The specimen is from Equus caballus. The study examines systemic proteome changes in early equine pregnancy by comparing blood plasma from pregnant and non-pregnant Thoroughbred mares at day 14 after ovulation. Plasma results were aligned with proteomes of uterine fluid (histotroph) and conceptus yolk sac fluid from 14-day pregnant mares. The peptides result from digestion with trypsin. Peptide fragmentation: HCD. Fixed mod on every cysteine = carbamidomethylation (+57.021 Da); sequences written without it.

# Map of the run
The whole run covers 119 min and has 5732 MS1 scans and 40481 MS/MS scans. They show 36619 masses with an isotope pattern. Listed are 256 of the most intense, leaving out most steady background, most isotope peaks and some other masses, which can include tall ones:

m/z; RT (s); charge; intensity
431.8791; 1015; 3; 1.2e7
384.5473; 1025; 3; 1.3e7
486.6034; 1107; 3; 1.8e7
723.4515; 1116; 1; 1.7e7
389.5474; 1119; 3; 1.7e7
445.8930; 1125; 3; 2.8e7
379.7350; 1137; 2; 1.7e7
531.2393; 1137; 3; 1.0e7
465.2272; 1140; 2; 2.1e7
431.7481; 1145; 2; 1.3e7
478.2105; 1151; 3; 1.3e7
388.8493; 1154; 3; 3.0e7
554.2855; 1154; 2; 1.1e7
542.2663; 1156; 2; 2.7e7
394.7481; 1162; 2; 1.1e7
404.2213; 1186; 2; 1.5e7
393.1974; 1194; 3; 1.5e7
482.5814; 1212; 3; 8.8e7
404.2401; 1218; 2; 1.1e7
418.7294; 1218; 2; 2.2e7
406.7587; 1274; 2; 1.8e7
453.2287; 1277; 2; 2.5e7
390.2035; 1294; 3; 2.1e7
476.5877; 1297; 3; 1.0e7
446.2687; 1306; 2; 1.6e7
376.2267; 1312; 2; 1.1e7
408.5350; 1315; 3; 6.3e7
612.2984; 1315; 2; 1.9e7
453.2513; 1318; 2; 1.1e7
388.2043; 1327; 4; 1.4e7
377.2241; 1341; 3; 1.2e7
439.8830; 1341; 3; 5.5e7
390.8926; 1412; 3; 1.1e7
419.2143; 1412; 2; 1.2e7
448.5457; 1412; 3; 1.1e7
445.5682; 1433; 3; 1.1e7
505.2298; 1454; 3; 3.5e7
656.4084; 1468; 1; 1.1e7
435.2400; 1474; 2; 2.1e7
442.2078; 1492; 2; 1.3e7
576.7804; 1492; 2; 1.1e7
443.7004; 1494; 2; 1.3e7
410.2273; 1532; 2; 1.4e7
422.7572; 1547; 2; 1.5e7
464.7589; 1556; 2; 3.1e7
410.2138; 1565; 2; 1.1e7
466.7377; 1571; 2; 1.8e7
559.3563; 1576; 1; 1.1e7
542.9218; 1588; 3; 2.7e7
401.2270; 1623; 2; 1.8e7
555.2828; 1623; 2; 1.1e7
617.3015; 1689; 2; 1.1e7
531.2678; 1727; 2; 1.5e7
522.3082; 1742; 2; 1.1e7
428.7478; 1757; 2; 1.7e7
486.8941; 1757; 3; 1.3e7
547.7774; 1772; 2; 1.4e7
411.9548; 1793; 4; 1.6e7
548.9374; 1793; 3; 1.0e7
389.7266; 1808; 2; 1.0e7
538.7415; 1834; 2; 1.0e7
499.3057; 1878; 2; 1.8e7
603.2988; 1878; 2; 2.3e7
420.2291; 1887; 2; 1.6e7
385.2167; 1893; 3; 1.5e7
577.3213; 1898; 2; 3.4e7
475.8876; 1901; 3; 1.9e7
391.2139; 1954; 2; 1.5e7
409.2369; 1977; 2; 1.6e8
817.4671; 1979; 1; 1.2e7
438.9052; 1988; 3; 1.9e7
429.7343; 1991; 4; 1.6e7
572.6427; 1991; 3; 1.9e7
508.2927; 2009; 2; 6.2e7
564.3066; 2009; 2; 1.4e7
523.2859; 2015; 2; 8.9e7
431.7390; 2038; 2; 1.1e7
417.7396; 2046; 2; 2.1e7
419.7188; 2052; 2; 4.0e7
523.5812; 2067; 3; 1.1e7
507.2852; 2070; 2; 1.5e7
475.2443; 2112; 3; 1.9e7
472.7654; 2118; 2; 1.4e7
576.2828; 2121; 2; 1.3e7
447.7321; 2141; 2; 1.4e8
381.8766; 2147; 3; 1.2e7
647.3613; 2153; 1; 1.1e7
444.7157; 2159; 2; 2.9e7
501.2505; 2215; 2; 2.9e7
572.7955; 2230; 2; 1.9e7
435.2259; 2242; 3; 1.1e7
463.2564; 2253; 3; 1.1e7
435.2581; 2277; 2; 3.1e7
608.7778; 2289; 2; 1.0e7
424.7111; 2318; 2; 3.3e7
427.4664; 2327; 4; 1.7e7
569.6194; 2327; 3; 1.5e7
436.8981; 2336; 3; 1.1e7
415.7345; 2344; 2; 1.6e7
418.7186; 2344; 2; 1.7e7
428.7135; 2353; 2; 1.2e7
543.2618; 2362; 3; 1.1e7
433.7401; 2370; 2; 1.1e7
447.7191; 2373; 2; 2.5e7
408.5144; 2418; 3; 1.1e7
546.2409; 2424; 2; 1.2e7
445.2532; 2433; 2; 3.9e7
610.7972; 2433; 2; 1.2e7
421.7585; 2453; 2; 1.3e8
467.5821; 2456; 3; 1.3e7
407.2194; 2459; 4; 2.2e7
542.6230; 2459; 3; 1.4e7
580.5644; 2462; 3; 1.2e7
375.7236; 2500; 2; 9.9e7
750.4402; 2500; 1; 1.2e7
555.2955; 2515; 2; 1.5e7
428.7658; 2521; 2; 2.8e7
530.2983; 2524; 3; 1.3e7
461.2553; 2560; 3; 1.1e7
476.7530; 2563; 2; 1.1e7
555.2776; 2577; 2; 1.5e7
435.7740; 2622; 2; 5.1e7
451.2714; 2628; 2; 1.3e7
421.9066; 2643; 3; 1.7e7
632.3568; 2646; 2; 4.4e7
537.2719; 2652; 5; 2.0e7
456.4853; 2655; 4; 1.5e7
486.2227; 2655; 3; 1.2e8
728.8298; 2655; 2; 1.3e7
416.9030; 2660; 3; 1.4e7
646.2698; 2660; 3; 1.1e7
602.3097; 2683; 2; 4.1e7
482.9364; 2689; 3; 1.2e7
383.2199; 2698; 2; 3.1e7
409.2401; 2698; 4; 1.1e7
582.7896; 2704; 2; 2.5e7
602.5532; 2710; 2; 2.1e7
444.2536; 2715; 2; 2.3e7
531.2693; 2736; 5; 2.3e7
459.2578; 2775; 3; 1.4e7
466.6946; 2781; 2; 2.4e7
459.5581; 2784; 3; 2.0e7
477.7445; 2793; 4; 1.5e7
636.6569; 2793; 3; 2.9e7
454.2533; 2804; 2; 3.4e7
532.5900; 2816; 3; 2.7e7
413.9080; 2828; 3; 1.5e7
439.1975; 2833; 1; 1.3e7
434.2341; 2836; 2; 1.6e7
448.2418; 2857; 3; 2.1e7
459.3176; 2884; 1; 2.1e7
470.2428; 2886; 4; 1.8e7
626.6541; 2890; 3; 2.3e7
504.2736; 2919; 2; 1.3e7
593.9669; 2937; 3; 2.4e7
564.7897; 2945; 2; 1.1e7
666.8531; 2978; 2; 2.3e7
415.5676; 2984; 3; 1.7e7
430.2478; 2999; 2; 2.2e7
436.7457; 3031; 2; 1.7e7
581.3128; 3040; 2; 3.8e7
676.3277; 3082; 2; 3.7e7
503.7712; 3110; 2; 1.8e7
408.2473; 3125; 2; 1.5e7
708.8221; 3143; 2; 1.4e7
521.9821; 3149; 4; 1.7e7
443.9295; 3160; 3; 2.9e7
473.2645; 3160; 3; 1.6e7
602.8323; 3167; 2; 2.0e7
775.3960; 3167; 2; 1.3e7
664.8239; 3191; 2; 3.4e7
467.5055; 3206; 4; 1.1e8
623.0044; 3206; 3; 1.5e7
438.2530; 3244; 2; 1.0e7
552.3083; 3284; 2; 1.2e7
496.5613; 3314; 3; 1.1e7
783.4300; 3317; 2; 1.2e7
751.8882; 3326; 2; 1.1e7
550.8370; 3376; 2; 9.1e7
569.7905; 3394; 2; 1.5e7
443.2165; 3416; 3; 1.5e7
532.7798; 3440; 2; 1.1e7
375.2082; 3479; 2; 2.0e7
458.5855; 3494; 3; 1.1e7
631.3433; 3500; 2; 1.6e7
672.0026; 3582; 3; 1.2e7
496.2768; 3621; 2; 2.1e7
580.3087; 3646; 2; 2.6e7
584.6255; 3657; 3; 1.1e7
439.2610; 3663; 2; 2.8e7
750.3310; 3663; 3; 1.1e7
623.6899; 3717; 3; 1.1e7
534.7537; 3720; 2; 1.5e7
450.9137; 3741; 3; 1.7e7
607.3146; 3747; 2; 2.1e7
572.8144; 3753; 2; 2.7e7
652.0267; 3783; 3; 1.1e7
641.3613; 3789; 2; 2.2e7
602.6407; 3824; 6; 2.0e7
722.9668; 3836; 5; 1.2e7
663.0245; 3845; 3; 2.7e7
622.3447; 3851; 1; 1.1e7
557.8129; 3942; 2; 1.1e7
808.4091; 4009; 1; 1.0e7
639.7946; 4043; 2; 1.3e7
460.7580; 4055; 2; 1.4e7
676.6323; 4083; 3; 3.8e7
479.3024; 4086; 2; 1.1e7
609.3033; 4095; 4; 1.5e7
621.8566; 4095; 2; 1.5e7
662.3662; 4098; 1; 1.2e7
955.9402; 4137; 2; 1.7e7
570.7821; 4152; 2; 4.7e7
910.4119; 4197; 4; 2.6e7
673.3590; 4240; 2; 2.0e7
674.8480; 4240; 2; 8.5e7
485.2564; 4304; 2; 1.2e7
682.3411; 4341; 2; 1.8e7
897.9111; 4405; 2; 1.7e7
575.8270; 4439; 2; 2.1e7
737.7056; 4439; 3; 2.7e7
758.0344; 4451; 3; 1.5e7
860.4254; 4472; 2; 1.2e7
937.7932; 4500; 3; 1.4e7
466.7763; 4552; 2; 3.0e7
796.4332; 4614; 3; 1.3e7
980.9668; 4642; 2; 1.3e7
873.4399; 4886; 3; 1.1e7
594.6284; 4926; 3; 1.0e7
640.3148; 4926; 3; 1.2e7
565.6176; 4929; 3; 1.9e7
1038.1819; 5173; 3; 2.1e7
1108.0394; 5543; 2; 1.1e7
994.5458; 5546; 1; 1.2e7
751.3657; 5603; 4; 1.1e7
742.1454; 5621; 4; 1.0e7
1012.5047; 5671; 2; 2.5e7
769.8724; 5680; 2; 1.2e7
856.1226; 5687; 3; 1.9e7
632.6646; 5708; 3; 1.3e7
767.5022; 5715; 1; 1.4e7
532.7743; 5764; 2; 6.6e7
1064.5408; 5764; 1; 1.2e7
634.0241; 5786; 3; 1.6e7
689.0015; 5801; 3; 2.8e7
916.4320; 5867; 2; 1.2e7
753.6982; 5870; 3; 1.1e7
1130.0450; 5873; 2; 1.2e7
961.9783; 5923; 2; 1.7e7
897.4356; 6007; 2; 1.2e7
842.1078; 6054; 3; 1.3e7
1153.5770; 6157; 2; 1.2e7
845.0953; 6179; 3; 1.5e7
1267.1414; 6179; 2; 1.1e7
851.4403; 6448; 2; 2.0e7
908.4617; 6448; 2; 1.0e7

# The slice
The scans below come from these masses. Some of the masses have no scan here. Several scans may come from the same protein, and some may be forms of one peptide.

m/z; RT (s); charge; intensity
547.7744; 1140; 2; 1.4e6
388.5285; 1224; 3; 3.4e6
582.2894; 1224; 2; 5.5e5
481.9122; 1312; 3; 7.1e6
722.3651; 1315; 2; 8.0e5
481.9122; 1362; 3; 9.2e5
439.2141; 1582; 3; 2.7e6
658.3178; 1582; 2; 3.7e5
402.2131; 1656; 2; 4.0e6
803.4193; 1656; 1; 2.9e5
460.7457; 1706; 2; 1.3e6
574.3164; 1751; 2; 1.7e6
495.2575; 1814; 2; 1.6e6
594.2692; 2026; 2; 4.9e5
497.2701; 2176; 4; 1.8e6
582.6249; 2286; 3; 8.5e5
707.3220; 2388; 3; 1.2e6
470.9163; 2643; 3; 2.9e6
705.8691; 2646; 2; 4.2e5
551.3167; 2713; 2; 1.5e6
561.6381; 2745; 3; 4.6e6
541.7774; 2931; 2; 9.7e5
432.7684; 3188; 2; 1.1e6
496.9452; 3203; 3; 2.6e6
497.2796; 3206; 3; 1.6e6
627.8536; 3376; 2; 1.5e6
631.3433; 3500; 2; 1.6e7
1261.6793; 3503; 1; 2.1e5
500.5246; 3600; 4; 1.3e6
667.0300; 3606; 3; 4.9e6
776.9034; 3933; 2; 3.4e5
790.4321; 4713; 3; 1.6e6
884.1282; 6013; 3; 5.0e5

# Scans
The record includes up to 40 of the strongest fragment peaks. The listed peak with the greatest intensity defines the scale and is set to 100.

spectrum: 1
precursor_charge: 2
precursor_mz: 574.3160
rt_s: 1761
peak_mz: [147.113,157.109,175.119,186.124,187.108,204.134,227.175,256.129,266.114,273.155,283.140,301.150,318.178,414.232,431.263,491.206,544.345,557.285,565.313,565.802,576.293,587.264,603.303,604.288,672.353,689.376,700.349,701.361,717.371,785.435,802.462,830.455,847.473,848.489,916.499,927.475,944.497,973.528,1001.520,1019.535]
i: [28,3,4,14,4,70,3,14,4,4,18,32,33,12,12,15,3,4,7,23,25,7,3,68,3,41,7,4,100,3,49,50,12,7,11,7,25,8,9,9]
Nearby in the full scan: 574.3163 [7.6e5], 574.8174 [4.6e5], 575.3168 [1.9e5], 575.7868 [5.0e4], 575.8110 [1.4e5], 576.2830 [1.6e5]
Match: RCSSILLNGK [almost certain]
Source protein: Sodium/potassium-transporting ATPase subunit alpha-1 (ATP1A1, P18907)
Labelled peaks: 147.11 [y_1]; 186.12 [y_2-H2O]; 187.11 [y_2-NH3]; 204.13 [y_2]; 227.18 [int. IL]; 301.15 [y_3-NH3]; 318.18 [y_3]; 414.23 [y_4-NH3]; 431.26 [y_4]; 491.21 [b_4]; 544.35 [y_5]; 565.31 [p-H2O²⁺]; 565.80 [p-NH3²⁺]; 576.29 [a_5]; 587.26 [b_5-NH3]; 604.29 [b_5]; 689.38 [a_6]; 700.35 [b_6-NH3]; 717.37 [b_6]; 802.46 [a_7]; 830.46 [b_7]; 916.50 [a_8]; 927.48 [b_8-NH3]; 944.50 [b_8]; 973.53 [a_9]; 1001.52 [b_9]

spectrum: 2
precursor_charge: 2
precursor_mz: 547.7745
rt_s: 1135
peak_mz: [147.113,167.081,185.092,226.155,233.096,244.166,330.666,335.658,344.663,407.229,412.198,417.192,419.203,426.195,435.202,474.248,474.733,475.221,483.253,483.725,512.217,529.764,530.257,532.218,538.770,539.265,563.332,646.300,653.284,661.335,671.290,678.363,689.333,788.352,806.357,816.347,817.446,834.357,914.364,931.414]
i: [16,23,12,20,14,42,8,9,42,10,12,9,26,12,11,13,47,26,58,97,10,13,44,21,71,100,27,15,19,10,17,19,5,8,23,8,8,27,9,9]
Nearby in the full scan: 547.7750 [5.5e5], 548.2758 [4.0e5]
Match: EMRDRYPK [almost certain]
Source protein: Sodium/potassium-transporting ATPase subunit alpha-1 (ATP1A1, P18907)
Labelled peaks: 147.11 [y_1]; 226.16 [y_2-H2O]; 233.10 [a_2]; 244.17 [y_2]; 335.66 [b_5-H2O²⁺]; 344.66 [b_5²⁺]; 407.23 [y_3]; 417.19 [b_3]; 426.20 [b_6²⁺]; 435.20 [int. DRY]; 474.25 [y_7-H2O²⁺]; 483.25 [y_7²⁺]; 532.22 [b_4]; 538.77 [p-H2O²⁺]; 539.27 [p-NH3²⁺]; 563.33 [y_4]; 661.34 [y_5-NH3]; 671.29 [b_5-NH3]; 678.36 [y_5]; 834.36 [b_6-NH3]; 931.41 [b_7-NH3]

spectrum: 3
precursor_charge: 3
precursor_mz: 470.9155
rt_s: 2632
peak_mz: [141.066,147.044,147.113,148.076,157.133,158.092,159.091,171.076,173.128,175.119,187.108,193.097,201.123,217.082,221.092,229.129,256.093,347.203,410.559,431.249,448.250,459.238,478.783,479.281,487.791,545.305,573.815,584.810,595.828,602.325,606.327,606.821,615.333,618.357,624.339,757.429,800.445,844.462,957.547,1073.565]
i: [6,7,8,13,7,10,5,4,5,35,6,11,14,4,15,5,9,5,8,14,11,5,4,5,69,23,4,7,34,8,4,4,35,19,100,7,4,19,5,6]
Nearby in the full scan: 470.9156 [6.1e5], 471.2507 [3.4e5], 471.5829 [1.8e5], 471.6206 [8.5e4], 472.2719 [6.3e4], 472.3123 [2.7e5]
Match: YGTDLSRGLTTAR [almost certain]
Source protein: Sodium/potassium-transporting ATPase subunit alpha-1 (ATP1A1, P18907)
Labelled peaks: 158.09 [y_1-NH3]; 173.13 [int. LS-CO]; 175.12 [y_1]; 193.10 [a_2]; 201.12 [int. LS]; 217.08 [int. TD]; 221.09 [b_2]; 229.13 [y_2-NH3]; 347.20 [y_3]; 431.25 [y_8²⁺]; 448.25 [y_4]; 478.78 [y_9-H2O²⁺]; 479.28 [y_9-NH3²⁺]; 487.79 [y_9²⁺]; 545.31 [y_10²⁺]; 595.83 [y_11²⁺]; 615.33 [y_12-H2O²⁺]; 618.36 [y_6]; 624.34 [y_12²⁺]; 757.43 [y_7-NH3]; 844.46 [y_8-NH3]; 957.55 [y_9-NH3]

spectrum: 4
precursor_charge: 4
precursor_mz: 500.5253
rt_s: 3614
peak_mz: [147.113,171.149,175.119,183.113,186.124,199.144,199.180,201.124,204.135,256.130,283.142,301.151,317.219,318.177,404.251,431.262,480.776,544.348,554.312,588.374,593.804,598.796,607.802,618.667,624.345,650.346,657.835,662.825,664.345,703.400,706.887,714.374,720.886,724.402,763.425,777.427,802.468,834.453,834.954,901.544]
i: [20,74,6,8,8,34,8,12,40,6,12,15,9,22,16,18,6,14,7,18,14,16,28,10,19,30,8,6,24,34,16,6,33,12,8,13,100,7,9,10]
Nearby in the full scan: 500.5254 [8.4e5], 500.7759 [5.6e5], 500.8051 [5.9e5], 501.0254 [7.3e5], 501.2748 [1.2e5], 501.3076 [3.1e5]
Against scan 1, the neutral mass is about 851.45 Da heavier. The peaks in common include that scan's y_1, y_2, y_3, y_4 and y_5.
Match: GAPERILDRCSSILLNGK [highly likely]
Source protein: Sodium/potassium-transporting ATPase subunit alpha-1 (ATP1A1, P18907)
Labelled peaks: 147.11 [y_1]; 186.12 [y_2-H2O]; 204.14 [y_2]; 301.15 [y_3-NH3]; 318.18 [y_3]; 431.26 [y_4]; 544.35 [y_5]; 624.35 [b_6]; 662.83 [b_12-H2O²⁺]; 724.40 [int. PERILD]; 834.45 [b_8-H2O]
Probable co-eluting peptide: VVVDALSGLK, 2+, precursor 500.81. Ions: 199.14 [b_2]; 317.22 [y_3]; 404.25 [y_4]; 588.37 [y_6]; 703.40 [y_7]; 802.47 [y_8]

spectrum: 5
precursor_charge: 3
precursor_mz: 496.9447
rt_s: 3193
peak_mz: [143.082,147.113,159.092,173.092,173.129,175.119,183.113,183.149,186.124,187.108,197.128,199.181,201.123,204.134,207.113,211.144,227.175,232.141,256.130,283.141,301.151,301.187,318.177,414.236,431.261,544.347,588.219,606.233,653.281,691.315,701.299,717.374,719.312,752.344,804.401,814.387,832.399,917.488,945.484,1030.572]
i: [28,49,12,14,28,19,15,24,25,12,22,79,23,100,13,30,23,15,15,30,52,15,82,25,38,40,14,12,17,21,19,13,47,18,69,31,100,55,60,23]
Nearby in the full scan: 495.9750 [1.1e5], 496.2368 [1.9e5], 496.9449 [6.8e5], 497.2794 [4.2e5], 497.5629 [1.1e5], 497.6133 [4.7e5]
Against scan 1, the neutral mass is about 341.19 Da heavier. Shared peaks include scan 1's y_1, y_2, y_3, y_4 and y_5. Moved by the same mass: scan 1's b_4 to 832.40 (b_7 here), b_5 to 945.48 (b_8 here).
Match: ILDRCSSILLNGK [almost certain]
Source protein: Sodium/potassium-transporting ATPase subunit alpha-1 (ATP1A1, P18907)
Labelled peaks: 147.11 [y_1]; 173.13 [int. SI-CO]; 183.11 [int. SI-H2O]; 186.12 [y_2-H2O]; 187.11 [y_2-NH3]; 199.18 [a_2]; 201.12 [int. SI]; 204.13 [y_2]; 227.18 [b_2]; 301.15 [y_3-NH3]; 318.18 [y_3]; 414.24 [y_4-NH3]; 431.26 [y_4]; 544.35 [y_5]; 804.40 [a_7]; 814.39 [b_7-H2O]; 832.40 [b_7]; 917.49 [a_8]; 945.48 [b_8]

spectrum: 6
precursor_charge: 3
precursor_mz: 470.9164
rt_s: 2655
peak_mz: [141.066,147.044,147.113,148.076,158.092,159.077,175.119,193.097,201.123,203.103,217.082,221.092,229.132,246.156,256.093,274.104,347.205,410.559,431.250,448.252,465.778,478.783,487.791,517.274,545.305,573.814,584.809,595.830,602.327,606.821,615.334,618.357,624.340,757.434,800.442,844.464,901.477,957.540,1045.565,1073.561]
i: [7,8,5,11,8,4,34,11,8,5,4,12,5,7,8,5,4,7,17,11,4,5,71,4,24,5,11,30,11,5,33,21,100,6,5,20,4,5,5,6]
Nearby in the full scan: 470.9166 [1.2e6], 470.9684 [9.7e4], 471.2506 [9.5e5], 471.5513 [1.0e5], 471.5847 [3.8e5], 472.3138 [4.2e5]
Same precursor as scan 3 and at about the same time. The peaks in common include scan 3's y_3, y_4, y_6, y_8²⁺, y_9²⁺, y_10²⁺, y_11²⁺ and y_12²⁺.
Match: YGTDLSRGLTTAR [almost certain]
Source protein: Sodium/potassium-transporting ATPase subunit alpha-1 (ATP1A1, P18907)
Labelled peaks: 141.07 [int. GT-H2O]; 158.09 [y_1-NH3]; 159.08 [int. GT]; 175.12 [y_1]; 193.10 [a_2]; 201.12 [int. LS]; 203.10 [int. TT]; 217.08 [int. TD]; 221.09 [b_2]; 229.13 [y_2-NH3]; 246.16 [y_2]; 256.09 [int. GTD-H2O]; 274.10 [int. GTD]; 347.21 [y_3]; 431.25 [y_8²⁺]; 448.25 [y_4]; 478.78 [y_9-H2O²⁺]; 487.79 [y_9²⁺]; 545.31 [y_10²⁺]; 595.83 [y_11²⁺]; 615.33 [y_12-H2O²⁺]; 618.36 [y_6]; 624.34 [y_12²⁺]; 757.43 [y_7-NH3]; 844.46 [y_8-NH3]

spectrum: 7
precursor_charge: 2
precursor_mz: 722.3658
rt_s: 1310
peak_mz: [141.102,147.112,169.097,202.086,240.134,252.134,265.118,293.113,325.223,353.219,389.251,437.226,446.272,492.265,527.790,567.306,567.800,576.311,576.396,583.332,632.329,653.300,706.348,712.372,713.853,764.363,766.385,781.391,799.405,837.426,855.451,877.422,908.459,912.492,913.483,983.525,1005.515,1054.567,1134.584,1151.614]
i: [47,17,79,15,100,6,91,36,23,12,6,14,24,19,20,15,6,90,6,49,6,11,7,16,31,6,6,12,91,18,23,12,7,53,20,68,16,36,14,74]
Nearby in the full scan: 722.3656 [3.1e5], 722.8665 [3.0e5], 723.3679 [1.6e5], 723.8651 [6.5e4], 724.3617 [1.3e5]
Match: YEPAAISEHGNKK [almost certain]
Source protein: Sodium/potassium-transporting ATPase subunit alpha-1 (ATP1A1, P18907)
Labelled peaks: 141.10 [int. PA-CO]; 147.11 [y_1]; 169.10 [int. PA]; 240.13 [int. PAA]; 265.12 [a_2]; 293.11 [b_2]; 353.22 [int. PAAI]; 389.25 [y_3]; 437.23 [int. HGNK]; 446.27 [y_4]; 492.27 [y_9²⁺]; 527.79 [y_10²⁺]; 567.31 [y_11-H2O²⁺]; 567.80 [y_11-NH3²⁺]; 576.31 [y_11²⁺]; 583.33 [y_5]; 712.37 [y_6]; 713.85 [p-NH3²⁺]; 781.39 [y_7-H2O]; 799.41 [y_7]; 912.49 [y_8]; 983.53 [y_9]; 1054.57 [y_10]; 1134.58 [y_11-NH3]; 1151.61 [y_11]

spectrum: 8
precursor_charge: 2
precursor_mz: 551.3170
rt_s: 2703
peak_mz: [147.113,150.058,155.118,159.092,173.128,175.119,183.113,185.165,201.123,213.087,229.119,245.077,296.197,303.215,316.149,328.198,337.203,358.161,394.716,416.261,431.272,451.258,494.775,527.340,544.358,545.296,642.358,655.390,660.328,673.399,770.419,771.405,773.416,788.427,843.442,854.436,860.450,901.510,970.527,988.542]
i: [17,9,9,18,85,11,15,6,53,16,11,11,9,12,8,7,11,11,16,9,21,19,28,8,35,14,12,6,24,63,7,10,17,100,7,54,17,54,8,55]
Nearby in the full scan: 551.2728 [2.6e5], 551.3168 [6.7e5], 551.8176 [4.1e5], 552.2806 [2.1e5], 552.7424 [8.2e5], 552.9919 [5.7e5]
Match: LSLDELQRK [almost certain]
Source protein: Sodium/potassium-transporting ATPase subunit alpha-1 (ATP1A1, P18907)
Labelled peaks: 147.11 [y_1]; 173.13 [a_2]; 183.11 [b_2-H2O]; 201.12 [b_2]; 229.12 [int. LD]; 245.08 [int. DE]; 296.20 [b_3-H2O]; 303.22 [y_2]; 316.15 [int. SLD]; 328.20 [y_5-H2O²⁺]; 337.20 [y_5²⁺]; 358.16 [int. LDE]; 394.72 [y_6²⁺]; 431.27 [y_3]; 451.26 [y_7²⁺]; 494.78 [y_8²⁺]; 544.36 [y_4]; 655.39 [y_5-H2O]; 673.40 [y_5]; 770.42 [y_6-H2O]; 771.41 [y_6-NH3]; 788.43 [y_6]; 901.51 [y_7]; 970.53 [y_8-H2O]; 988.54 [y_8]

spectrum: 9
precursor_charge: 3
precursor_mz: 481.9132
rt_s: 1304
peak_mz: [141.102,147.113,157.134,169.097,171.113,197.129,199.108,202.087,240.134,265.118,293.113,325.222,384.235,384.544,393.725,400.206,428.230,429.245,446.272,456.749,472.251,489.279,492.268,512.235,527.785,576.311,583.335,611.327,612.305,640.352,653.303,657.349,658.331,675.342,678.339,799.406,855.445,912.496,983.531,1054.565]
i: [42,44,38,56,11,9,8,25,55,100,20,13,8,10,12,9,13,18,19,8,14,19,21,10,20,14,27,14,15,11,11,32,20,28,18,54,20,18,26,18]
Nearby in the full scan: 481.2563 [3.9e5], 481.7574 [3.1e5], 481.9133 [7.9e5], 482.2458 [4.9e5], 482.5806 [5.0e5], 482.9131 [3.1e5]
The same neutral mass as scan 7, in a different charge state and at about the same time. Recurring here: that scan's y_5, y_7, y_8, y_9, y_9²⁺, y_10, y_10²⁺ and y_11²⁺.
Match: YEPAAISEHGNKK [almost certain]
Source protein: Sodium/potassium-transporting ATPase subunit alpha-1 (ATP1A1, P18907)
Labelled peaks: 141.10 [int. PA-CO]; 147.11 [y_1]; 169.10 [int. PA]; 240.13 [int. PAA]; 265.12 [a_2]; 293.11 [b_2]; 384.54 [y_11³⁺]; 400.21 [y_7²⁺]; 429.25 [y_4-NH3]; 446.27 [y_4]; 456.75 [y_8²⁺]; 492.27 [y_9²⁺]; 527.79 [y_10²⁺]; 576.31 [y_11²⁺]; 583.34 [y_5]; 799.41 [y_7]; 912.50 [y_8]; 983.53 [y_9]; 1054.57 [y_10]

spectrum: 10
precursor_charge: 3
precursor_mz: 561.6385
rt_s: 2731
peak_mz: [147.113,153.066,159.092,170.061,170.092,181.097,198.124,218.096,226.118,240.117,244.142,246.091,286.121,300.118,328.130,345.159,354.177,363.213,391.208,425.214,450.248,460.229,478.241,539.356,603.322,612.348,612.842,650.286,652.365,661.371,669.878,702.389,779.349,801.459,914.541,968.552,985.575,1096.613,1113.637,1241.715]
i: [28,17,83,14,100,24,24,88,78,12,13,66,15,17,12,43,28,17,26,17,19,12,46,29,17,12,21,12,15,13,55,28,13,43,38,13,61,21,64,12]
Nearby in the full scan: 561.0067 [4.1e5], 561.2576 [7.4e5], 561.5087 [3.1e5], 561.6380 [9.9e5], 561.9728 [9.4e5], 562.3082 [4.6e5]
Match: NMVPQQALVVRNGEK [almost certain]
Source protein: Sodium/potassium-transporting ATPase subunit alpha-1 (ATP1A1, P18907)
Labelled peaks: 147.11 [y_1]; 198.12 [int. PQ-CO]; 218.10 [a_2]; 226.12 [int. PQ]; 246.09 [b_2]; 328.13 [b_3-NH3]; 345.16 [b_3]; 354.18 [int. PQQ]; 425.21 [int. PQQA]; 603.32 [y_5]; 612.35 [y_11-H2O²⁺]; 612.84 [y_11-NH3²⁺]; 661.37 [y_12-NH3²⁺]; 669.88 [y_12²⁺]; 702.39 [y_6]; 801.46 [y_7]; 914.54 [y_8]; 968.55 [y_9-NH3]; 985.58 [y_9]; 1096.61 [y_10-NH3]; 1113.64 [y_10]

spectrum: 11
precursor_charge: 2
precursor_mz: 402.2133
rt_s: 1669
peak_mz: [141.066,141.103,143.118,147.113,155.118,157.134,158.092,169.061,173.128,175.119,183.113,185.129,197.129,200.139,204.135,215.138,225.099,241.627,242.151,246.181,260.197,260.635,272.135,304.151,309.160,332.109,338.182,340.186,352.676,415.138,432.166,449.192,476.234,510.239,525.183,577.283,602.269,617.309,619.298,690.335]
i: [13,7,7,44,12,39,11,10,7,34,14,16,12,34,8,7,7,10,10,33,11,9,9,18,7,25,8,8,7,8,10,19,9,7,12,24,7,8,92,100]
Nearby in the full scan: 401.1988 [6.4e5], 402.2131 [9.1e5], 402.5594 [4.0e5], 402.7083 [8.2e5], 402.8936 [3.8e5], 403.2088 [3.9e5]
Match: IAGLCNR [almost certain]
Source protein: Sodium/potassium-transporting ATPase subunit alpha-1 (ATP1A1, P18907)
Labelled peaks: 157.13 [a_2]; 158.09 [y_1-NH3]; 175.12 [y_1]; 185.13 [b_2]; 242.15 [b_3]; 272.14 [y_2-NH3]; 432.17 [y_3-NH3]; 449.19 [y_3]; 602.27 [y_5-NH3]; 619.30 [y_5]; 690.34 [y_6]

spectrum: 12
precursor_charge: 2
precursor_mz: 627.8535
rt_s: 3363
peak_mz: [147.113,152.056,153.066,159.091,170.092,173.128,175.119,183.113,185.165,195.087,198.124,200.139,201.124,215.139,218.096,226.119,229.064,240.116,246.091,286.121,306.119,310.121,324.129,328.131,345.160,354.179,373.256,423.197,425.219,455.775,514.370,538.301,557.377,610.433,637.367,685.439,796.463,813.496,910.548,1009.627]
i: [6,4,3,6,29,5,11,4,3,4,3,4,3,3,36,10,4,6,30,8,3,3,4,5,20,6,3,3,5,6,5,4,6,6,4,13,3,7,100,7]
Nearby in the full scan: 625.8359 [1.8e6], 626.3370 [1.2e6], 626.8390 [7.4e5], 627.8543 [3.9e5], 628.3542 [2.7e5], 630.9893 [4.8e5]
Against scan 10, the neutral mass is about 428.20 Da lighter. Shared peaks include scan 10's b_2 and b_3. Shifted by that mass, divided by the ion's charge: that scan's y_5 to 175.12 (y_1 here), y_7 to 373.26 (y_3 here), y_9 to 557.38 (y_5 here), y_10 to 685.44 (y_6 here), y_12²⁺ to 455.78 (y_8²⁺ here).
Match: NMVPQQALVVR [almost certain]
Source protein: Sodium/potassium-transporting ATPase subunit alpha-1 (ATP1A1, P18907)
Labelled peaks: 175.12 [y_1]; 198.12 [int. PQ-CO]; 218.10 [a_2]; 226.12 [int. PQ]; 229.06 [b_2-NH3]; 246.09 [b_2]; 328.13 [b_3-NH3]; 345.16 [b_3]; 354.18 [int. PQQ]; 373.26 [y_3]; 455.78 [y_8²⁺]; 538.30 [int. PQQAL]; 557.38 [y_5]; 637.37 [int. PQQALV]; 685.44 [y_6]; 796.46 [y_7-NH3]; 813.50 [y_7]; 910.55 [y_8]

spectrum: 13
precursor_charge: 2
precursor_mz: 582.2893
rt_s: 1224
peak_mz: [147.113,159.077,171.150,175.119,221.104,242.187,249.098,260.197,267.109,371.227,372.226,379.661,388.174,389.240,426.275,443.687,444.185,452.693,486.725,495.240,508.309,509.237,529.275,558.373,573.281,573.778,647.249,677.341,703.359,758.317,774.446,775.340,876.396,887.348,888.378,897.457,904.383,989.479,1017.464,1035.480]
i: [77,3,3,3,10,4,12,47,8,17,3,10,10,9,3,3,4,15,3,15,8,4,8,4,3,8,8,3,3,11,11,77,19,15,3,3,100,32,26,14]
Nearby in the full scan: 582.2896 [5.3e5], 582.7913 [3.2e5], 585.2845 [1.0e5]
Match: KERDMDELK [almost certain]
Source protein: Sodium/potassium-transporting ATPase subunit alpha-1 (ATP1A1, P18907)
Labelled peaks: 147.11 [y_1]; 242.19 [y_2-H2O]; 260.20 [y_2]; 371.23 [y_3-H2O]; 379.66 [b_6-NH3²⁺]; 388.17 [b_6²⁺]; 389.24 [y_3]; 443.69 [b_7-H2O²⁺]; 444.19 [b_7-NH3²⁺]; 452.69 [b_7²⁺]; 509.24 [b_8²⁺]; 529.28 [b_4]; 573.28 [p-H2O²⁺]; 573.78 [p-NH3²⁺]; 758.32 [b_6-NH3]; 775.34 [b_6]; 904.38 [b_7]; 989.48 [a_8]; 1017.46 [b_8]; 1035.48 [y_8]

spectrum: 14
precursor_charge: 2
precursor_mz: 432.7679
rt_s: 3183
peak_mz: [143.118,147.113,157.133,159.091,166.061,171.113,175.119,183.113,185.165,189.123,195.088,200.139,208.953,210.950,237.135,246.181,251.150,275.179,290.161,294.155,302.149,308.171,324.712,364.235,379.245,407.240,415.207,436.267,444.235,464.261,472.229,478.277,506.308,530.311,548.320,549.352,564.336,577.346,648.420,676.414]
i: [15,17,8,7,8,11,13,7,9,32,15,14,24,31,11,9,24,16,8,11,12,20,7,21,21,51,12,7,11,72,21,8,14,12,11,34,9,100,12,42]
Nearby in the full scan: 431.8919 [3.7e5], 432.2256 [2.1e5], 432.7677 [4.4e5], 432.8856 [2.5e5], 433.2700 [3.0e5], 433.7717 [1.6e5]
Match: AVVHGIVLG [highly likely]
Source protein: NPC intracellular cholesterol transporter 2 (NPC2, F7CIW5)
Labelled peaks: 143.12 [a_2]; 171.11 [b_2]; 189.12 [y_2]; 195.09 [int. HG]; 237.14 [int. VH]; 294.16 [int. VHG]; 308.17 [int. HGI]; 379.25 [a_4]; 407.24 [b_4]; 436.27 [a_5]; 464.26 [b_5]; 549.35 [a_6]; 577.35 [b_6]; 648.42 [a_7]; 676.41 [b_7]

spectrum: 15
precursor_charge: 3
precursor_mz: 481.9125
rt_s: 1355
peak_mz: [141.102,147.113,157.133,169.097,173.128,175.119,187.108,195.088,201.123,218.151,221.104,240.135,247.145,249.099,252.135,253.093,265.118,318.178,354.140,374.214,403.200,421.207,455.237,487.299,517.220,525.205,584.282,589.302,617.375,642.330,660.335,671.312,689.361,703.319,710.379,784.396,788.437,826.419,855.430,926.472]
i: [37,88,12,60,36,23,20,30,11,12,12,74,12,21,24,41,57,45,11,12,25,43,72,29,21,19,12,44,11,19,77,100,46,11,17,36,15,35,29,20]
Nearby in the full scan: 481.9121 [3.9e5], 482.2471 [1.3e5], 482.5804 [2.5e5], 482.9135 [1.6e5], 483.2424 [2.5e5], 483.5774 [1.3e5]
Match: KYEPAAISEHGNK [almost certain]
Source protein: Sodium/potassium-transporting ATPase subunit alpha-1 (ATP1A1, P18907)
Labelled peaks: 141.10 [int. PA-CO]; 147.11 [y_1]; 169.10 [int. PA]; 173.13 [int. IS-CO]; 195.09 [int. HG]; 201.12 [int. IS]; 240.14 [int. PAA]; 318.18 [y_3]; 354.14 [int. SEH]; 403.20 [b_3-H2O]; 421.21 [b_3]; 455.24 [y_4]; 584.28 [y_5]; 589.30 [b_5]; 642.33 [b_6-H2O]; 660.34 [b_6]; 671.31 [y_6]; 784.40 [y_7]; 855.43 [y_8]; 926.47 [y_9]

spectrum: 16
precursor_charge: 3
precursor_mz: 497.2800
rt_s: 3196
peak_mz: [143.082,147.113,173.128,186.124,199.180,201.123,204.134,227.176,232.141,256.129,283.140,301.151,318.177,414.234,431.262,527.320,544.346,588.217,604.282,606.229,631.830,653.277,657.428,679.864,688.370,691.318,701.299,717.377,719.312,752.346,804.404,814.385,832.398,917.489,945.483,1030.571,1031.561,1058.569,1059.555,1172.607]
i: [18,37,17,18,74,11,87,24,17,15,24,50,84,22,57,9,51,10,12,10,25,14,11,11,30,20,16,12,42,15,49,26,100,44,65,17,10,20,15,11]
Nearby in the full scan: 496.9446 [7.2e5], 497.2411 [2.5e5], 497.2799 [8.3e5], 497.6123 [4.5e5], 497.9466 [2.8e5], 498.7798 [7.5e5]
Match: ILDRCSSILLNGK with an M+1 precursor [almost certain]
Source protein: Sodium/potassium-transporting ATPase subunit alpha-1 (ATP1A1, P18907)
Labelled peaks: 147.11 [y_1]; 173.13 [int. SI-CO]; 186.12 [y_2-H2O]; 199.18 [a_2]; 201.12 [int. SI]; 204.13 [y_2]; 227.18 [b_2]; 301.15 [y_3-NH3]; 318.18 [y_3]; 414.23 [y_4-NH3]; 431.26 [y_4]; 527.32 [y_5-NH3]; 544.35 [y_5]; 631.83 [y_11²⁺]; 657.43 [y_6]; 679.86 [y_12-NH3²⁺]; 688.37 [y_12²⁺]; 804.40 [a_7]; 814.39 [b_7-H2O]; 832.40 [b_7]; 917.49 [a_8]; 945.48 [b_8]; 1030.57 [a_9]; 1058.57 [b_9]

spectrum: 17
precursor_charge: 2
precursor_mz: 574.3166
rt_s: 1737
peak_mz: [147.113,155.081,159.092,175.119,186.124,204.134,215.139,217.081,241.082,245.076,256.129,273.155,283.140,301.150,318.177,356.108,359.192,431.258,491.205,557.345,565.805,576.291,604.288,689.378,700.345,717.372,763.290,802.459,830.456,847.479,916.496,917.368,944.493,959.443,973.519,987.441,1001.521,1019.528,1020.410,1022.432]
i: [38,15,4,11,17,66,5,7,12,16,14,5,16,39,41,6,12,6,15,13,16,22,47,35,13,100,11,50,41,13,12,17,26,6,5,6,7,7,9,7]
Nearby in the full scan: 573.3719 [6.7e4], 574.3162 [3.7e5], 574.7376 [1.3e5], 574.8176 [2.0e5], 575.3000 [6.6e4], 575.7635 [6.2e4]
The same precursor as scan 1 and at about the same time. Shared peaks include scan 1's b_6, b_7, b_8, b_9, y_1, y_2, y_3 and y_4.
Match: RCSSILLNGK [almost certain]
Source protein: Sodium/potassium-transporting ATPase subunit alpha-1 (ATP1A1, P18907)
Labelled peaks: 147.11 [y_1]; 186.12 [y_2-H2O]; 204.13 [y_2]; 301.15 [y_3-NH3]; 318.18 [y_3]; 359.19 [b_6²⁺]; 431.26 [y_4]; 491.21 [b_4]; 565.81 [p-NH3²⁺]; 576.29 [a_5]; 604.29 [b_5]; 689.38 [a_6]; 700.35 [b_6-NH3]; 717.37 [b_6]; 802.46 [a_7]; 830.46 [b_7]; 944.49 [b_8]; 973.52 [y_9-H2O]; 1001.52 [b_9]

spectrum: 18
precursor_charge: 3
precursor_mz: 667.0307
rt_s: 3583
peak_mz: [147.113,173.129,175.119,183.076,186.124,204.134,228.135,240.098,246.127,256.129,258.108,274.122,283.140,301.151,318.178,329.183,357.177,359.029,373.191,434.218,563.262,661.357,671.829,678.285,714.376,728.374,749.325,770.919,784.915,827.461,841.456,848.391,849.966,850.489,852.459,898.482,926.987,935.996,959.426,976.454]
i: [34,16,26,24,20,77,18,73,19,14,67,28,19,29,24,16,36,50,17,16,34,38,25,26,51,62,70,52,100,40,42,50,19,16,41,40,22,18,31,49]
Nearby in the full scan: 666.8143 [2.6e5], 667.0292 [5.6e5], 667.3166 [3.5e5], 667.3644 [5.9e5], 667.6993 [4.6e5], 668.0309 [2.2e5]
The same neutral mass as scan 4, at another charge. The peaks in common include scan 4's y_1, y_2 and y_3.
Match: GAPERILDRCSSILLNGK [highly likely]
Source protein: Sodium/potassium-transporting ATPase subunit alpha-1 (ATP1A1, P18907)
Labelled peaks: 147.11 [y_1]; 186.12 [y_2-H2O]; 204.13 [y_2]; 301.15 [y_3-NH3]; 318.18 [y_3]; 661.36 [p-NH3³⁺]; 671.83 [b_12²⁺]; 728.37 [b_13²⁺]; 784.92 [b_14²⁺]; 841.46 [b_15²⁺]; 852.46 [b_8]; 898.48 [b_16²⁺]; 926.99 [b_17²⁺]

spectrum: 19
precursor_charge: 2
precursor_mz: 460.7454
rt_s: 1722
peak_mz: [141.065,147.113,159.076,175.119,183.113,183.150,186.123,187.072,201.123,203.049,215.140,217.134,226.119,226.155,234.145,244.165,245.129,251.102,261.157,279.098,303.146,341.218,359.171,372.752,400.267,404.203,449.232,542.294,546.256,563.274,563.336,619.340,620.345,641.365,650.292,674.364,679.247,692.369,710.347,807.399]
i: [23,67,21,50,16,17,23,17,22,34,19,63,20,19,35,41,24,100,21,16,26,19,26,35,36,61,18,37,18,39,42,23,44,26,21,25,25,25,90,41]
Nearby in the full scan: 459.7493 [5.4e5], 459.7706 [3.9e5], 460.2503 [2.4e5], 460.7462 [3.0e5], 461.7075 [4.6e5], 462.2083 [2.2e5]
Match: IPFNSTNK [almost certain]
Source protein: Sodium/potassium-transporting ATPase subunit alpha-1 (ATP1A1, P18907)
Labelled peaks: 147.11 [y_1]; 183.15 [a_2]; 261.16 [y_2]; 359.17 [int. PFN]; 404.20 [y_7²⁺]; 449.23 [y_4]; 546.26 [y_5-NH3]; 563.27 [y_5]; 710.35 [y_6]; 807.40 [y_7]

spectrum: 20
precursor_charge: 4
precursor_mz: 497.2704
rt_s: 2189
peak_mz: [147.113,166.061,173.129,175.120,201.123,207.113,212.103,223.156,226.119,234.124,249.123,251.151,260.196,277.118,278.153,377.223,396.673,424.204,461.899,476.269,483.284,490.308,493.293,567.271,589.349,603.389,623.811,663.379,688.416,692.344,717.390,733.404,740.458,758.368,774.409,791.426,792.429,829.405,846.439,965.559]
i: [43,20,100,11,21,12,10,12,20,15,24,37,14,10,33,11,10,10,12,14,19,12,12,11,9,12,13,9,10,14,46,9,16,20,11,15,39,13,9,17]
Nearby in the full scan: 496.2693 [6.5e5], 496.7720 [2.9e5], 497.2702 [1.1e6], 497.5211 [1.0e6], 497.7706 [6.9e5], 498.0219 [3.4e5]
Match: IHKNPNTSEPQHLLVMK [almost certain]
Source protein: Sodium/potassium-transporting ATPase subunit alpha-1 (ATP1A1, P18907)
Labelled peaks: 147.11 [y_1]; 223.16 [a_2]; 251.15 [b_2]; 278.15 [y_2]; 377.22 [y_3]; 461.90 [b_12³⁺]; 476.27 [b_4-NH3]; 483.28 [y_8²⁺]; 490.31 [y_4]; 493.29 [b_4]; 589.35 [int. PQHLL]; 603.39 [y_5]; 623.81 [b_11²⁺]; 688.42 [int. PQHLLV]; 692.34 [b_12²⁺]; 740.46 [y_6]; 846.44 [b_15-NH3²⁺]; 965.56 [y_8]

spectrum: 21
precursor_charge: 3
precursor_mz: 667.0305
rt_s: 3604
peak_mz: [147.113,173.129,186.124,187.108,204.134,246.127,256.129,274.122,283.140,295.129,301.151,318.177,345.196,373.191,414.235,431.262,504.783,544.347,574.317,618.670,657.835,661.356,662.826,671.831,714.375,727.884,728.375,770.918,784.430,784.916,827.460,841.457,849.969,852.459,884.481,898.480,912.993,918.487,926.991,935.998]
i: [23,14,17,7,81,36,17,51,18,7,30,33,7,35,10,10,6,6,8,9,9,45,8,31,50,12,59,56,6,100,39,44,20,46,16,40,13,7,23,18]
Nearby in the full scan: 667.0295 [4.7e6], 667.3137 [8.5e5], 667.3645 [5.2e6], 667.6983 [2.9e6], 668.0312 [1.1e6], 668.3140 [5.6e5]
Same precursor as scan 18 and at about the same time. Recurring here: that scan's b_13²⁺, b_14²⁺, b_15²⁺, b_16²⁺, b_17²⁺, y_1, y_2 and y_3.
Match: GAPERILDRCSSILLNGK [almost certain]
Source protein: Sodium/potassium-transporting ATPase subunit alpha-1 (ATP1A1, P18907)
Labelled peaks: 147.11 [y_1]; 186.12 [y_2-H2O]; 187.11 [y_2-NH3]; 204.13 [y_2]; 301.15 [y_3-NH3]; 318.18 [y_3]; 414.24 [y_4-NH3]; 431.26 [y_4]; 504.78 [b_9²⁺]; 544.35 [y_5]; 574.32 [y_10²⁺]; 661.36 [p-NH3³⁺]; 662.83 [b_12-H2O²⁺]; 671.83 [b_12²⁺]; 728.38 [b_13²⁺]; 784.92 [b_14²⁺]; 841.46 [b_15²⁺]; 852.46 [b_8]; 898.48 [b_16²⁺]; 926.99 [b_17²⁺]

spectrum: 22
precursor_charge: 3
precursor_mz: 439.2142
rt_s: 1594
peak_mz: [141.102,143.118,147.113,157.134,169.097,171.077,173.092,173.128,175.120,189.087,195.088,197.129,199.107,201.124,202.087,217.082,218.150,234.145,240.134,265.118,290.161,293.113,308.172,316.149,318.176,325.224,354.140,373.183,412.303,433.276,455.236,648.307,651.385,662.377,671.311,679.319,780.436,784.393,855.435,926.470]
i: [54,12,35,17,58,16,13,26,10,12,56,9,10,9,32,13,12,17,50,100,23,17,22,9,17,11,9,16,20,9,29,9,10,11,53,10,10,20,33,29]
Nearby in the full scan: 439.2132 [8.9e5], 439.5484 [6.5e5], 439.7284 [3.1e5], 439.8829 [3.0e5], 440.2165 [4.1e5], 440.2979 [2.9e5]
Against scan 15, the neutral mass is about 128.09 Da lighter. The peaks in common include scan 15's y_1, y_3, y_4, y_6, y_7, y_8 and y_9. Moved by the same mass: scan 15's b_3 to 293.11 (b_2 here).
Match: YEPAAISEHGNK [almost certain]
Source protein: Sodium/potassium-transporting ATPase subunit alpha-1 (ATP1A1, P18907)
Labelled peaks: 147.11 [y_1]; 240.13 [int. PAA]; 265.12 [a_2]; 293.11 [b_2]; 318.18 [y_3]; 354.14 [int. SEH]; 455.24 [y_4]; 671.31 [y_6]; 784.39 [y_7]; 855.44 [y_8]; 926.47 [y_9]

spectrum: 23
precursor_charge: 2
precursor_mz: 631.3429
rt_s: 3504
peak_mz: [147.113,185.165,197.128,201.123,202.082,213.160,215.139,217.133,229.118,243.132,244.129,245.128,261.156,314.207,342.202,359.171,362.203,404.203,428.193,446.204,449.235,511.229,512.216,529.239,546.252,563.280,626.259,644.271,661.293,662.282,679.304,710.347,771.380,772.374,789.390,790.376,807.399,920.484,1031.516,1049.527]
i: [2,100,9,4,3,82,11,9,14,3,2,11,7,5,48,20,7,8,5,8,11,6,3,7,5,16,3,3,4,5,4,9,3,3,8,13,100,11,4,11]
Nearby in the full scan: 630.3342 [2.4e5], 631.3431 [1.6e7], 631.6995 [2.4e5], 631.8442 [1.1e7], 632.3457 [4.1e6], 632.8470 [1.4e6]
Against scan 19, this peptide measures about 341.19 Da heavier. Shared peaks include that scan's y_1, y_2, y_4, y_5, y_6, y_7 and y_7²⁺.
Match: IVEIPFNSTNK [almost certain]
Source protein: Sodium/potassium-transporting ATPase subunit alpha-1 (ATP1A1, P18907)
Labelled peaks: 147.11 [y_1]; 185.17 [a_2]; 201.12 [int. VE-CO]; 202.08 [int. NS]; 213.16 [b_2]; 215.14 [int. EI-CO]; 217.13 [int. PF-CO]; 229.12 [int. VE]; 243.13 [int. EI]; 244.13 [y_2-NH3]; 245.13 [int. PF]; 261.16 [y_2]; 314.21 [a_3]; 342.20 [b_3]; 359.17 [int. PFN]; 362.20 [y_3]; 404.20 [y_7²⁺]; 446.20 [int. PFNS]; 449.24 [y_4]; 546.25 [y_5-NH3]; 563.28 [y_5]; 661.29 [int. PFNSTN]; 710.35 [y_6]; 789.39 [y_7-H2O]; 790.38 [y_7-NH3]; 807.40 [y_7]; 920.48 [y_8]; 1031.52 [y_9-H2O]; 1049.53 [y_9]

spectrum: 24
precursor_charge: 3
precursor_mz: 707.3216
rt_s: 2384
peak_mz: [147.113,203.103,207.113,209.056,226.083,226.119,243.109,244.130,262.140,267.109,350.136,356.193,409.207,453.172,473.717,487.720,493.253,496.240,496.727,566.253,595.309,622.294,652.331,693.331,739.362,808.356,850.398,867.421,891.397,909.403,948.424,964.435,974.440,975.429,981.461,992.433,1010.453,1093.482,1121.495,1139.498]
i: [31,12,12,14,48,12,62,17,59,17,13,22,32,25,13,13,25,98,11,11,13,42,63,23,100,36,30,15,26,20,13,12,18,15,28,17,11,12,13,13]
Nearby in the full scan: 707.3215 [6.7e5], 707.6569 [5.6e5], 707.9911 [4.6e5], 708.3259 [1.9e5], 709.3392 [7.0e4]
Match: NQIHEADTTENQSGVSFDK [almost certain]
Source protein: Sodium/potassium-transporting ATPase subunit alpha-1 (ATP1A1, P18907)
Labelled peaks: 147.11 [y_1]; 203.10 [int. TT]; 226.08 [b_2-NH3]; 243.11 [b_2]; 244.13 [y_2-H2O]; 262.14 [y_2]; 267.11 [int. HE]; 350.14 [int. SFD]; 356.19 [b_3]; 409.21 [y_3]; 453.17 [int. HEAD]; 493.25 [b_4]; 496.24 [y_4]; 496.73 [b_9-H2O²⁺]; 595.31 [y_5]; 622.29 [b_5]; 652.33 [y_6]; 693.33 [b_6]; 739.36 [y_7]; 808.36 [b_7]; 850.40 [y_8-NH3]; 867.42 [y_8]; 891.40 [b_8-H2O]; 909.40 [b_8]; 964.44 [y_9-NH3]; 981.46 [y_9]; 1010.45 [b_9]; 1093.48 [y_10-NH3]; 1121.50 [b_10-H2O]; 1139.50 [b_10]

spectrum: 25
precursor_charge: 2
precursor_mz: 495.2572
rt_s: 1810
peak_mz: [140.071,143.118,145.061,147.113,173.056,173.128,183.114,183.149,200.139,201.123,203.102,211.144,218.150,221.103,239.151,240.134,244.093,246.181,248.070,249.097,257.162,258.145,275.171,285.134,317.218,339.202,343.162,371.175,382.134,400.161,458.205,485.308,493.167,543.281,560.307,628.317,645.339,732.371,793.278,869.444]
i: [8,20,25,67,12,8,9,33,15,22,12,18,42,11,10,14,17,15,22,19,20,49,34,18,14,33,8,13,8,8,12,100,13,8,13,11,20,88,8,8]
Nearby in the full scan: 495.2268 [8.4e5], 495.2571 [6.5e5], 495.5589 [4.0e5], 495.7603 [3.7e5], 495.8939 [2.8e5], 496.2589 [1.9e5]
Match: SGISCPIQK [almost certain]
Source protein: NPC intracellular cholesterol transporter 2 (NPC2, F7CIW5)
Labelled peaks: 145.06 [b_2]; 147.11 [y_1]; 173.13 [int. IS-CO]; 183.11 [int. IS-H2O]; 183.15 [int. PI-CO]; 201.12 [int. IS]; 211.14 [int. PI]; 240.13 [b_3-H2O]; 248.07 [int. SC]; 257.16 [y_2-H2O]; 258.15 [b_3]; 275.17 [y_2]; 339.20 [int. PIQ]; 371.18 [int. CPI]; 458.21 [int. ISCP]; 485.31 [y_4]; 628.32 [y_5-NH3]; 645.34 [y_5]; 732.37 [y_6]

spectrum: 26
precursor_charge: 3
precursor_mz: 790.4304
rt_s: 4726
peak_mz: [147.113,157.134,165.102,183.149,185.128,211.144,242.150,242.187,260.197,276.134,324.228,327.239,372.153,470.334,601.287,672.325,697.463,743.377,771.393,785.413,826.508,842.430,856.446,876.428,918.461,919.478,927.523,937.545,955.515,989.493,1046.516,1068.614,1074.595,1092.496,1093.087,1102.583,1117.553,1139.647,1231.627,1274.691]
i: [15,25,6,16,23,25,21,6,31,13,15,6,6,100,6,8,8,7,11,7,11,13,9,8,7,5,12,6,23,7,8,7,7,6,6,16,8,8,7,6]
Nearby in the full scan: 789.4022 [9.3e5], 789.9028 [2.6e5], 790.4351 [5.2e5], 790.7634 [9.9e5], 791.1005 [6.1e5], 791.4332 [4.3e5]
Match: IAGLCNRAVFQANQENIPILK [almost certain]
Source protein: Sodium/potassium-transporting ATPase subunit alpha-1 (ATP1A1, P18907)
Labelled peaks: 147.11 [y_1]; 157.13 [a_2]; 183.15 [int. IP-CO]; 185.13 [b_2]; 211.14 [int. IP]; 242.15 [b_3]; 242.19 [y_2-H2O]; 260.20 [y_2]; 276.13 [int. FQ]; 324.23 [int. IPI]; 372.15 [int. NQE]; 470.33 [y_4]; 697.46 [y_6]; 785.41 [b_7]; 826.51 [y_7]; 856.45 [b_8]; 927.52 [a_9]; 937.55 [y_8-NH3]; 955.52 [b_9]; 1068.61 [y_9]; 1074.60 [a_10]; 1093.09 [y_19²⁺]; 1102.58 [b_10]; 1139.65 [y_10]

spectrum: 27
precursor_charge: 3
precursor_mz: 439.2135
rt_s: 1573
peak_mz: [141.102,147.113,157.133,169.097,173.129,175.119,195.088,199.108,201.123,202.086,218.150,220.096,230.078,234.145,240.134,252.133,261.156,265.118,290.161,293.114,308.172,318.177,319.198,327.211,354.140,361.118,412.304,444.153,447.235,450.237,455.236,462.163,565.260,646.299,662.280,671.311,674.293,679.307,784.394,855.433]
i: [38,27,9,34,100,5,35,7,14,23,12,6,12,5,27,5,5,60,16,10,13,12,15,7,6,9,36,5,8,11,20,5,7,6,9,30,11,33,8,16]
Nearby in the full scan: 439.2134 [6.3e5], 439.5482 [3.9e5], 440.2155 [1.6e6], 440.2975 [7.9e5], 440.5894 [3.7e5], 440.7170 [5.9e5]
Same precursor as scan 22 and at about the same time. Recurring here: scan 22's b_2, y_1, y_3, y_4, y_6, y_7 and y_8.
Match: YEPAAISEHGNK [almost certain]
Source protein: Sodium/potassium-transporting ATPase subunit alpha-1 (ATP1A1, P18907)
Labelled peaks: 147.11 [y_1]; 240.13 [int. PAA]; 261.16 [y_2]; 265.12 [a_2]; 293.11 [b_2]; 318.18 [y_3]; 354.14 [int. SEH]; 455.24 [y_4]; 671.31 [y_6]; 784.39 [y_7]; 855.43 [y_8]

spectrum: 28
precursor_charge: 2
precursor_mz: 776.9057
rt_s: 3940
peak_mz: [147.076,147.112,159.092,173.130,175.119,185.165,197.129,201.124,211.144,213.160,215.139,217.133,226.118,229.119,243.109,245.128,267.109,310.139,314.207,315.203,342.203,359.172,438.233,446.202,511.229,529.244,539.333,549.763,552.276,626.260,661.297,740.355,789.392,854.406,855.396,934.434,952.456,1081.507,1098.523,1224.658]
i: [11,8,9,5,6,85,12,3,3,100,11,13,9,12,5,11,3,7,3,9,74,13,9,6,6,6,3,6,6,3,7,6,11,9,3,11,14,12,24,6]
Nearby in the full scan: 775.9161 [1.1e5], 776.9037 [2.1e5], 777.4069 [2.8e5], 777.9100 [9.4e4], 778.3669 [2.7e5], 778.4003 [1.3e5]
Against scan 23, the neutral mass is about 291.13 Da heavier. Recurring here: scan 23's b_2 and b_3. Moved by the same mass: scan 23's y_1 to 438.23 (y_3 here), y_2 to 552.28 (y_4 here), y_4 to 740.36 (y_6 here), y_5 to 854.41 (y_7 here), y_7 to 1098.52 (y_9 here).
Match: IVEIPFNSTNKYQ [almost certain]
Source protein: Sodium/potassium-transporting ATPase subunit alpha-1 (ATP1A1, P18907)
Labelled peaks: 147.08 [y_1]; 185.17 [a_2]; 201.12 [int. VE-CO]; 211.14 [int. IP]; 213.16 [b_2]; 217.13 [int. PF-CO]; 229.12 [int. VE]; 245.13 [int. PF]; 310.14 [y_2]; 314.21 [a_3]; 342.20 [b_3]; 359.17 [int. PFN]; 438.23 [y_3]; 446.20 [int. PFNS]; 549.76 [y_9²⁺]; 552.28 [y_4]; 661.30 [int. PFNSTN]; 740.36 [y_6]; 854.41 [y_7]; 1098.52 [y_9]

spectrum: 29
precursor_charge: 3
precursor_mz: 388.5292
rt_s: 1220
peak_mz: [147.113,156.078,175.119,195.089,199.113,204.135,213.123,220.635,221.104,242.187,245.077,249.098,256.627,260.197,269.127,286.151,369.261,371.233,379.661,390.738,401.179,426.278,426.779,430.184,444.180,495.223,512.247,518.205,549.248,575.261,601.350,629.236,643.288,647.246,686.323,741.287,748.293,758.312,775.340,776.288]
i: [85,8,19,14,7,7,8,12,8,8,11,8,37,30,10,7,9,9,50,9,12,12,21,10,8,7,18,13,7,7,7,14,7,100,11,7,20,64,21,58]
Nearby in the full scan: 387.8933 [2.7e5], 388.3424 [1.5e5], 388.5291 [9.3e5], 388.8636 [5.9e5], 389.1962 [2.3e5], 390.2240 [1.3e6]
Match: none found

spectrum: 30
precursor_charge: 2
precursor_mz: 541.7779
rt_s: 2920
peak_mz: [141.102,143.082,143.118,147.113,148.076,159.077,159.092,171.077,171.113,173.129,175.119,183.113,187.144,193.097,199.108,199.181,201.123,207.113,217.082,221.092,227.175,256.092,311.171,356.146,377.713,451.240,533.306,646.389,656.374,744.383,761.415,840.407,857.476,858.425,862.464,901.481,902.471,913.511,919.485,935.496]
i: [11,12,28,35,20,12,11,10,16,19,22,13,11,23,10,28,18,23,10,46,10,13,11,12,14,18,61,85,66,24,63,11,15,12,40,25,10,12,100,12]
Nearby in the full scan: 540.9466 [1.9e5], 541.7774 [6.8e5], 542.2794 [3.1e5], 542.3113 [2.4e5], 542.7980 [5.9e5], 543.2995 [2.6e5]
Match: YGTDLSRGLT [almost certain]
Source protein: Sodium/potassium-transporting ATPase subunit alpha-1 (ATP1A1, P18907)
Labelled peaks: 143.12 [int. GL-CO]; 159.08 [int. GT]; 171.11 [int. GL]; 173.13 [int. LS-CO]; 183.11 [int. LS-H2O]; 193.10 [a_2]; 201.12 [int. LS]; 217.08 [int. TD]; 221.09 [b_2]; 451.24 [y_9-H2O²⁺]; 533.31 [y_5]; 646.39 [y_6]; 744.38 [y_7-NH3]; 761.42 [y_7]; 862.46 [y_8]; 901.48 [y_9-H2O]; 919.49 [y_9]

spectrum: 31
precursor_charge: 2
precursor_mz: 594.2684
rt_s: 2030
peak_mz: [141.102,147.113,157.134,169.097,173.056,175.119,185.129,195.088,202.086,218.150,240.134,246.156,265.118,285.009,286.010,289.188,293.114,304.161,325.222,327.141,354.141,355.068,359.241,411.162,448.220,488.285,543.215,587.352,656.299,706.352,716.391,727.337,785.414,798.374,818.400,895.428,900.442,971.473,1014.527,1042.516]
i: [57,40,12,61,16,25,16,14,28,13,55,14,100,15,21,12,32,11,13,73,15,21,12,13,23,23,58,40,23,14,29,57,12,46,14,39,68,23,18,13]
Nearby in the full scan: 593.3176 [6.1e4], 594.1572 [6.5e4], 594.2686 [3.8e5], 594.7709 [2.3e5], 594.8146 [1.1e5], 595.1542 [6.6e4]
Relative to scan 27, this peptide measures about 128.10 Da lighter. Shared peaks include scan 27's b_2. Shifted by that mass: that scan's y_4 to 327.14 (y_3 here), y_6 to 543.22 (y_5 here), y_7 to 656.30 (y_6 here), y_8 to 727.34 (y_7 here).
Match: YEPAAISEHGN [almost certain]
Source protein: Sodium/potassium-transporting ATPase subunit alpha-1 (ATP1A1, P18907)
Labelled peaks: 173.06 [y_2-NH3]; 240.13 [int. PAA]; 265.12 [a_2]; 293.11 [b_2]; 327.14 [y_3]; 354.14 [int. SEH]; 411.16 [int. SEHG]; 448.22 [y_9²⁺]; 543.22 [y_5]; 656.30 [y_6]; 727.34 [y_7]; 798.37 [y_8]; 895.43 [y_9]

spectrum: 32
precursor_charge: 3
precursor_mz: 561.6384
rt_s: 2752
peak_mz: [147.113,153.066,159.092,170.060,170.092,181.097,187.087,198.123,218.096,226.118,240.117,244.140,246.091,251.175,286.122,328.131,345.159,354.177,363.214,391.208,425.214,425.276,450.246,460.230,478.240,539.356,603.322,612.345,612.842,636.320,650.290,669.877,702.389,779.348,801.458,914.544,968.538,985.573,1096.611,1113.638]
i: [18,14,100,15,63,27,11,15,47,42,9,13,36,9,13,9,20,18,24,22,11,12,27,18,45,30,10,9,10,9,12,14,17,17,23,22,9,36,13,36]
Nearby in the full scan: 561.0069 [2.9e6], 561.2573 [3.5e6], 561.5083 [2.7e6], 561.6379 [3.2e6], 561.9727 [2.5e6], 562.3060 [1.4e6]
Same precursor as scan 10 and at about the same time. Recurring here: scan 10's y_1, y_5, y_6, y_7, y_8, y_9, y_10 and y_12²⁺.
Match: NMVPQQALVVRNGEK [almost certain]
Source protein: Sodium/potassium-transporting ATPase subunit alpha-1 (ATP1A1, P18907)
Labelled peaks: 147.11 [y_1]; 218.10 [a_2]; 246.09 [b_2]; 328.13 [b_3-NH3]; 345.16 [b_3]; 354.18 [int. PQQ]; 425.21 [int. PQQA]; 603.32 [y_5]; 612.35 [y_11-H2O²⁺]; 612.84 [y_11-NH3²⁺]; 669.88 [y_12²⁺]; 702.39 [y_6]; 801.46 [y_7]; 914.54 [y_8]; 985.57 [y_9]; 1096.61 [y_10-NH3]; 1113.64 [y_10]

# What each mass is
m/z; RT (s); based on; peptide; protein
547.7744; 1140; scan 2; EMRDRYPK; ATP1A1
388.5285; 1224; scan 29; unknown; -
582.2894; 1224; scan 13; KERDMDELK; ATP1A1
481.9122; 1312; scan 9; YEPAAISEHGNKK; ATP1A1
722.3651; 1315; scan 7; YEPAAISEHGNKK; ATP1A1
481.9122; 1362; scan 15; KYEPAAISEHGNK; ATP1A1
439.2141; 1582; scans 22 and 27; YEPAAISEHGNK; ATP1A1
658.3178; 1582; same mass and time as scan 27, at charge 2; YEPAAISEHGNK; ATP1A1
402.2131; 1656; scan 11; IAGLCNR; ATP1A1
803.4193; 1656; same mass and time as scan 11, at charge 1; IAGLCNR; ATP1A1
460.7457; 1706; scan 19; IPFNSTNK; ATP1A1
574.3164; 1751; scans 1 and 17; RCSSILLNGK; ATP1A1
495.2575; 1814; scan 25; SGISCPIQK; NPC2
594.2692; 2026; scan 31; YEPAAISEHGN; ATP1A1
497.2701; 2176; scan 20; IHKNPNTSEPQHLLVMK; ATP1A1
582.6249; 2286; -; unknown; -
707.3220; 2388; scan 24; NQIHEADTTENQSGVSFDK; ATP1A1
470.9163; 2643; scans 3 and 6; YGTDLSRGLTTAR; ATP1A1
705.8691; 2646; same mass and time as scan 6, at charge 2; YGTDLSRGLTTAR; ATP1A1
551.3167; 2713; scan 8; LSLDELQRK; ATP1A1
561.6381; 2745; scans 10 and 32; NMVPQQALVVRNGEK; ATP1A1
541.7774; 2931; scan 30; YGTDLSRGLT; ATP1A1
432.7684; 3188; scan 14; AVVHGIVLG; NPC2
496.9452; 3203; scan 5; ILDRCSSILLNGK; ATP1A1
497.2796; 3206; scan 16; ILDRCSSILLNGK with an M+1 precursor; ATP1A1
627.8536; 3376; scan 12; NMVPQQALVVR; ATP1A1
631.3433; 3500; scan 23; IVEIPFNSTNK; ATP1A1
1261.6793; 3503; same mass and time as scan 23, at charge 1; IVEIPFNSTNK; ATP1A1
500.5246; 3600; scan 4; GAPERILDRCSSILLNGK; ATP1A1
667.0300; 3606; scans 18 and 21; GAPERILDRCSSILLNGK; ATP1A1
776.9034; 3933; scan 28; IVEIPFNSTNKYQ; ATP1A1
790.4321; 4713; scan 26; IAGLCNRAVFQANQENIPILK; ATP1A1
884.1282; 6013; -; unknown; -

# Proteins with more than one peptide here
- Scans 1, 2, 3, 4, 5, 6, 7, 8, 9, 10, 11, 12, 13, 15, 16, 17, 18, 19, 20, 21, 22, 23, 24, 26, 27, 28, 30, 31 and 32: 21 peptides of Sodium/potassium-transporting ATPase subunit alpha-1 (ATP1A1, P18907). These scans cover residues 9-22, 26-34, 44-65, 161-175, 393-411, 422-442, 467-487 and 490-524 of its 1021 residues.
- Scans 14 and 25: 2 peptides of NPC intracellular cholesterol transporter 2 (NPC2, F7CIW5). These scans cover residues 72-80 and 95-103 of its 172 residues.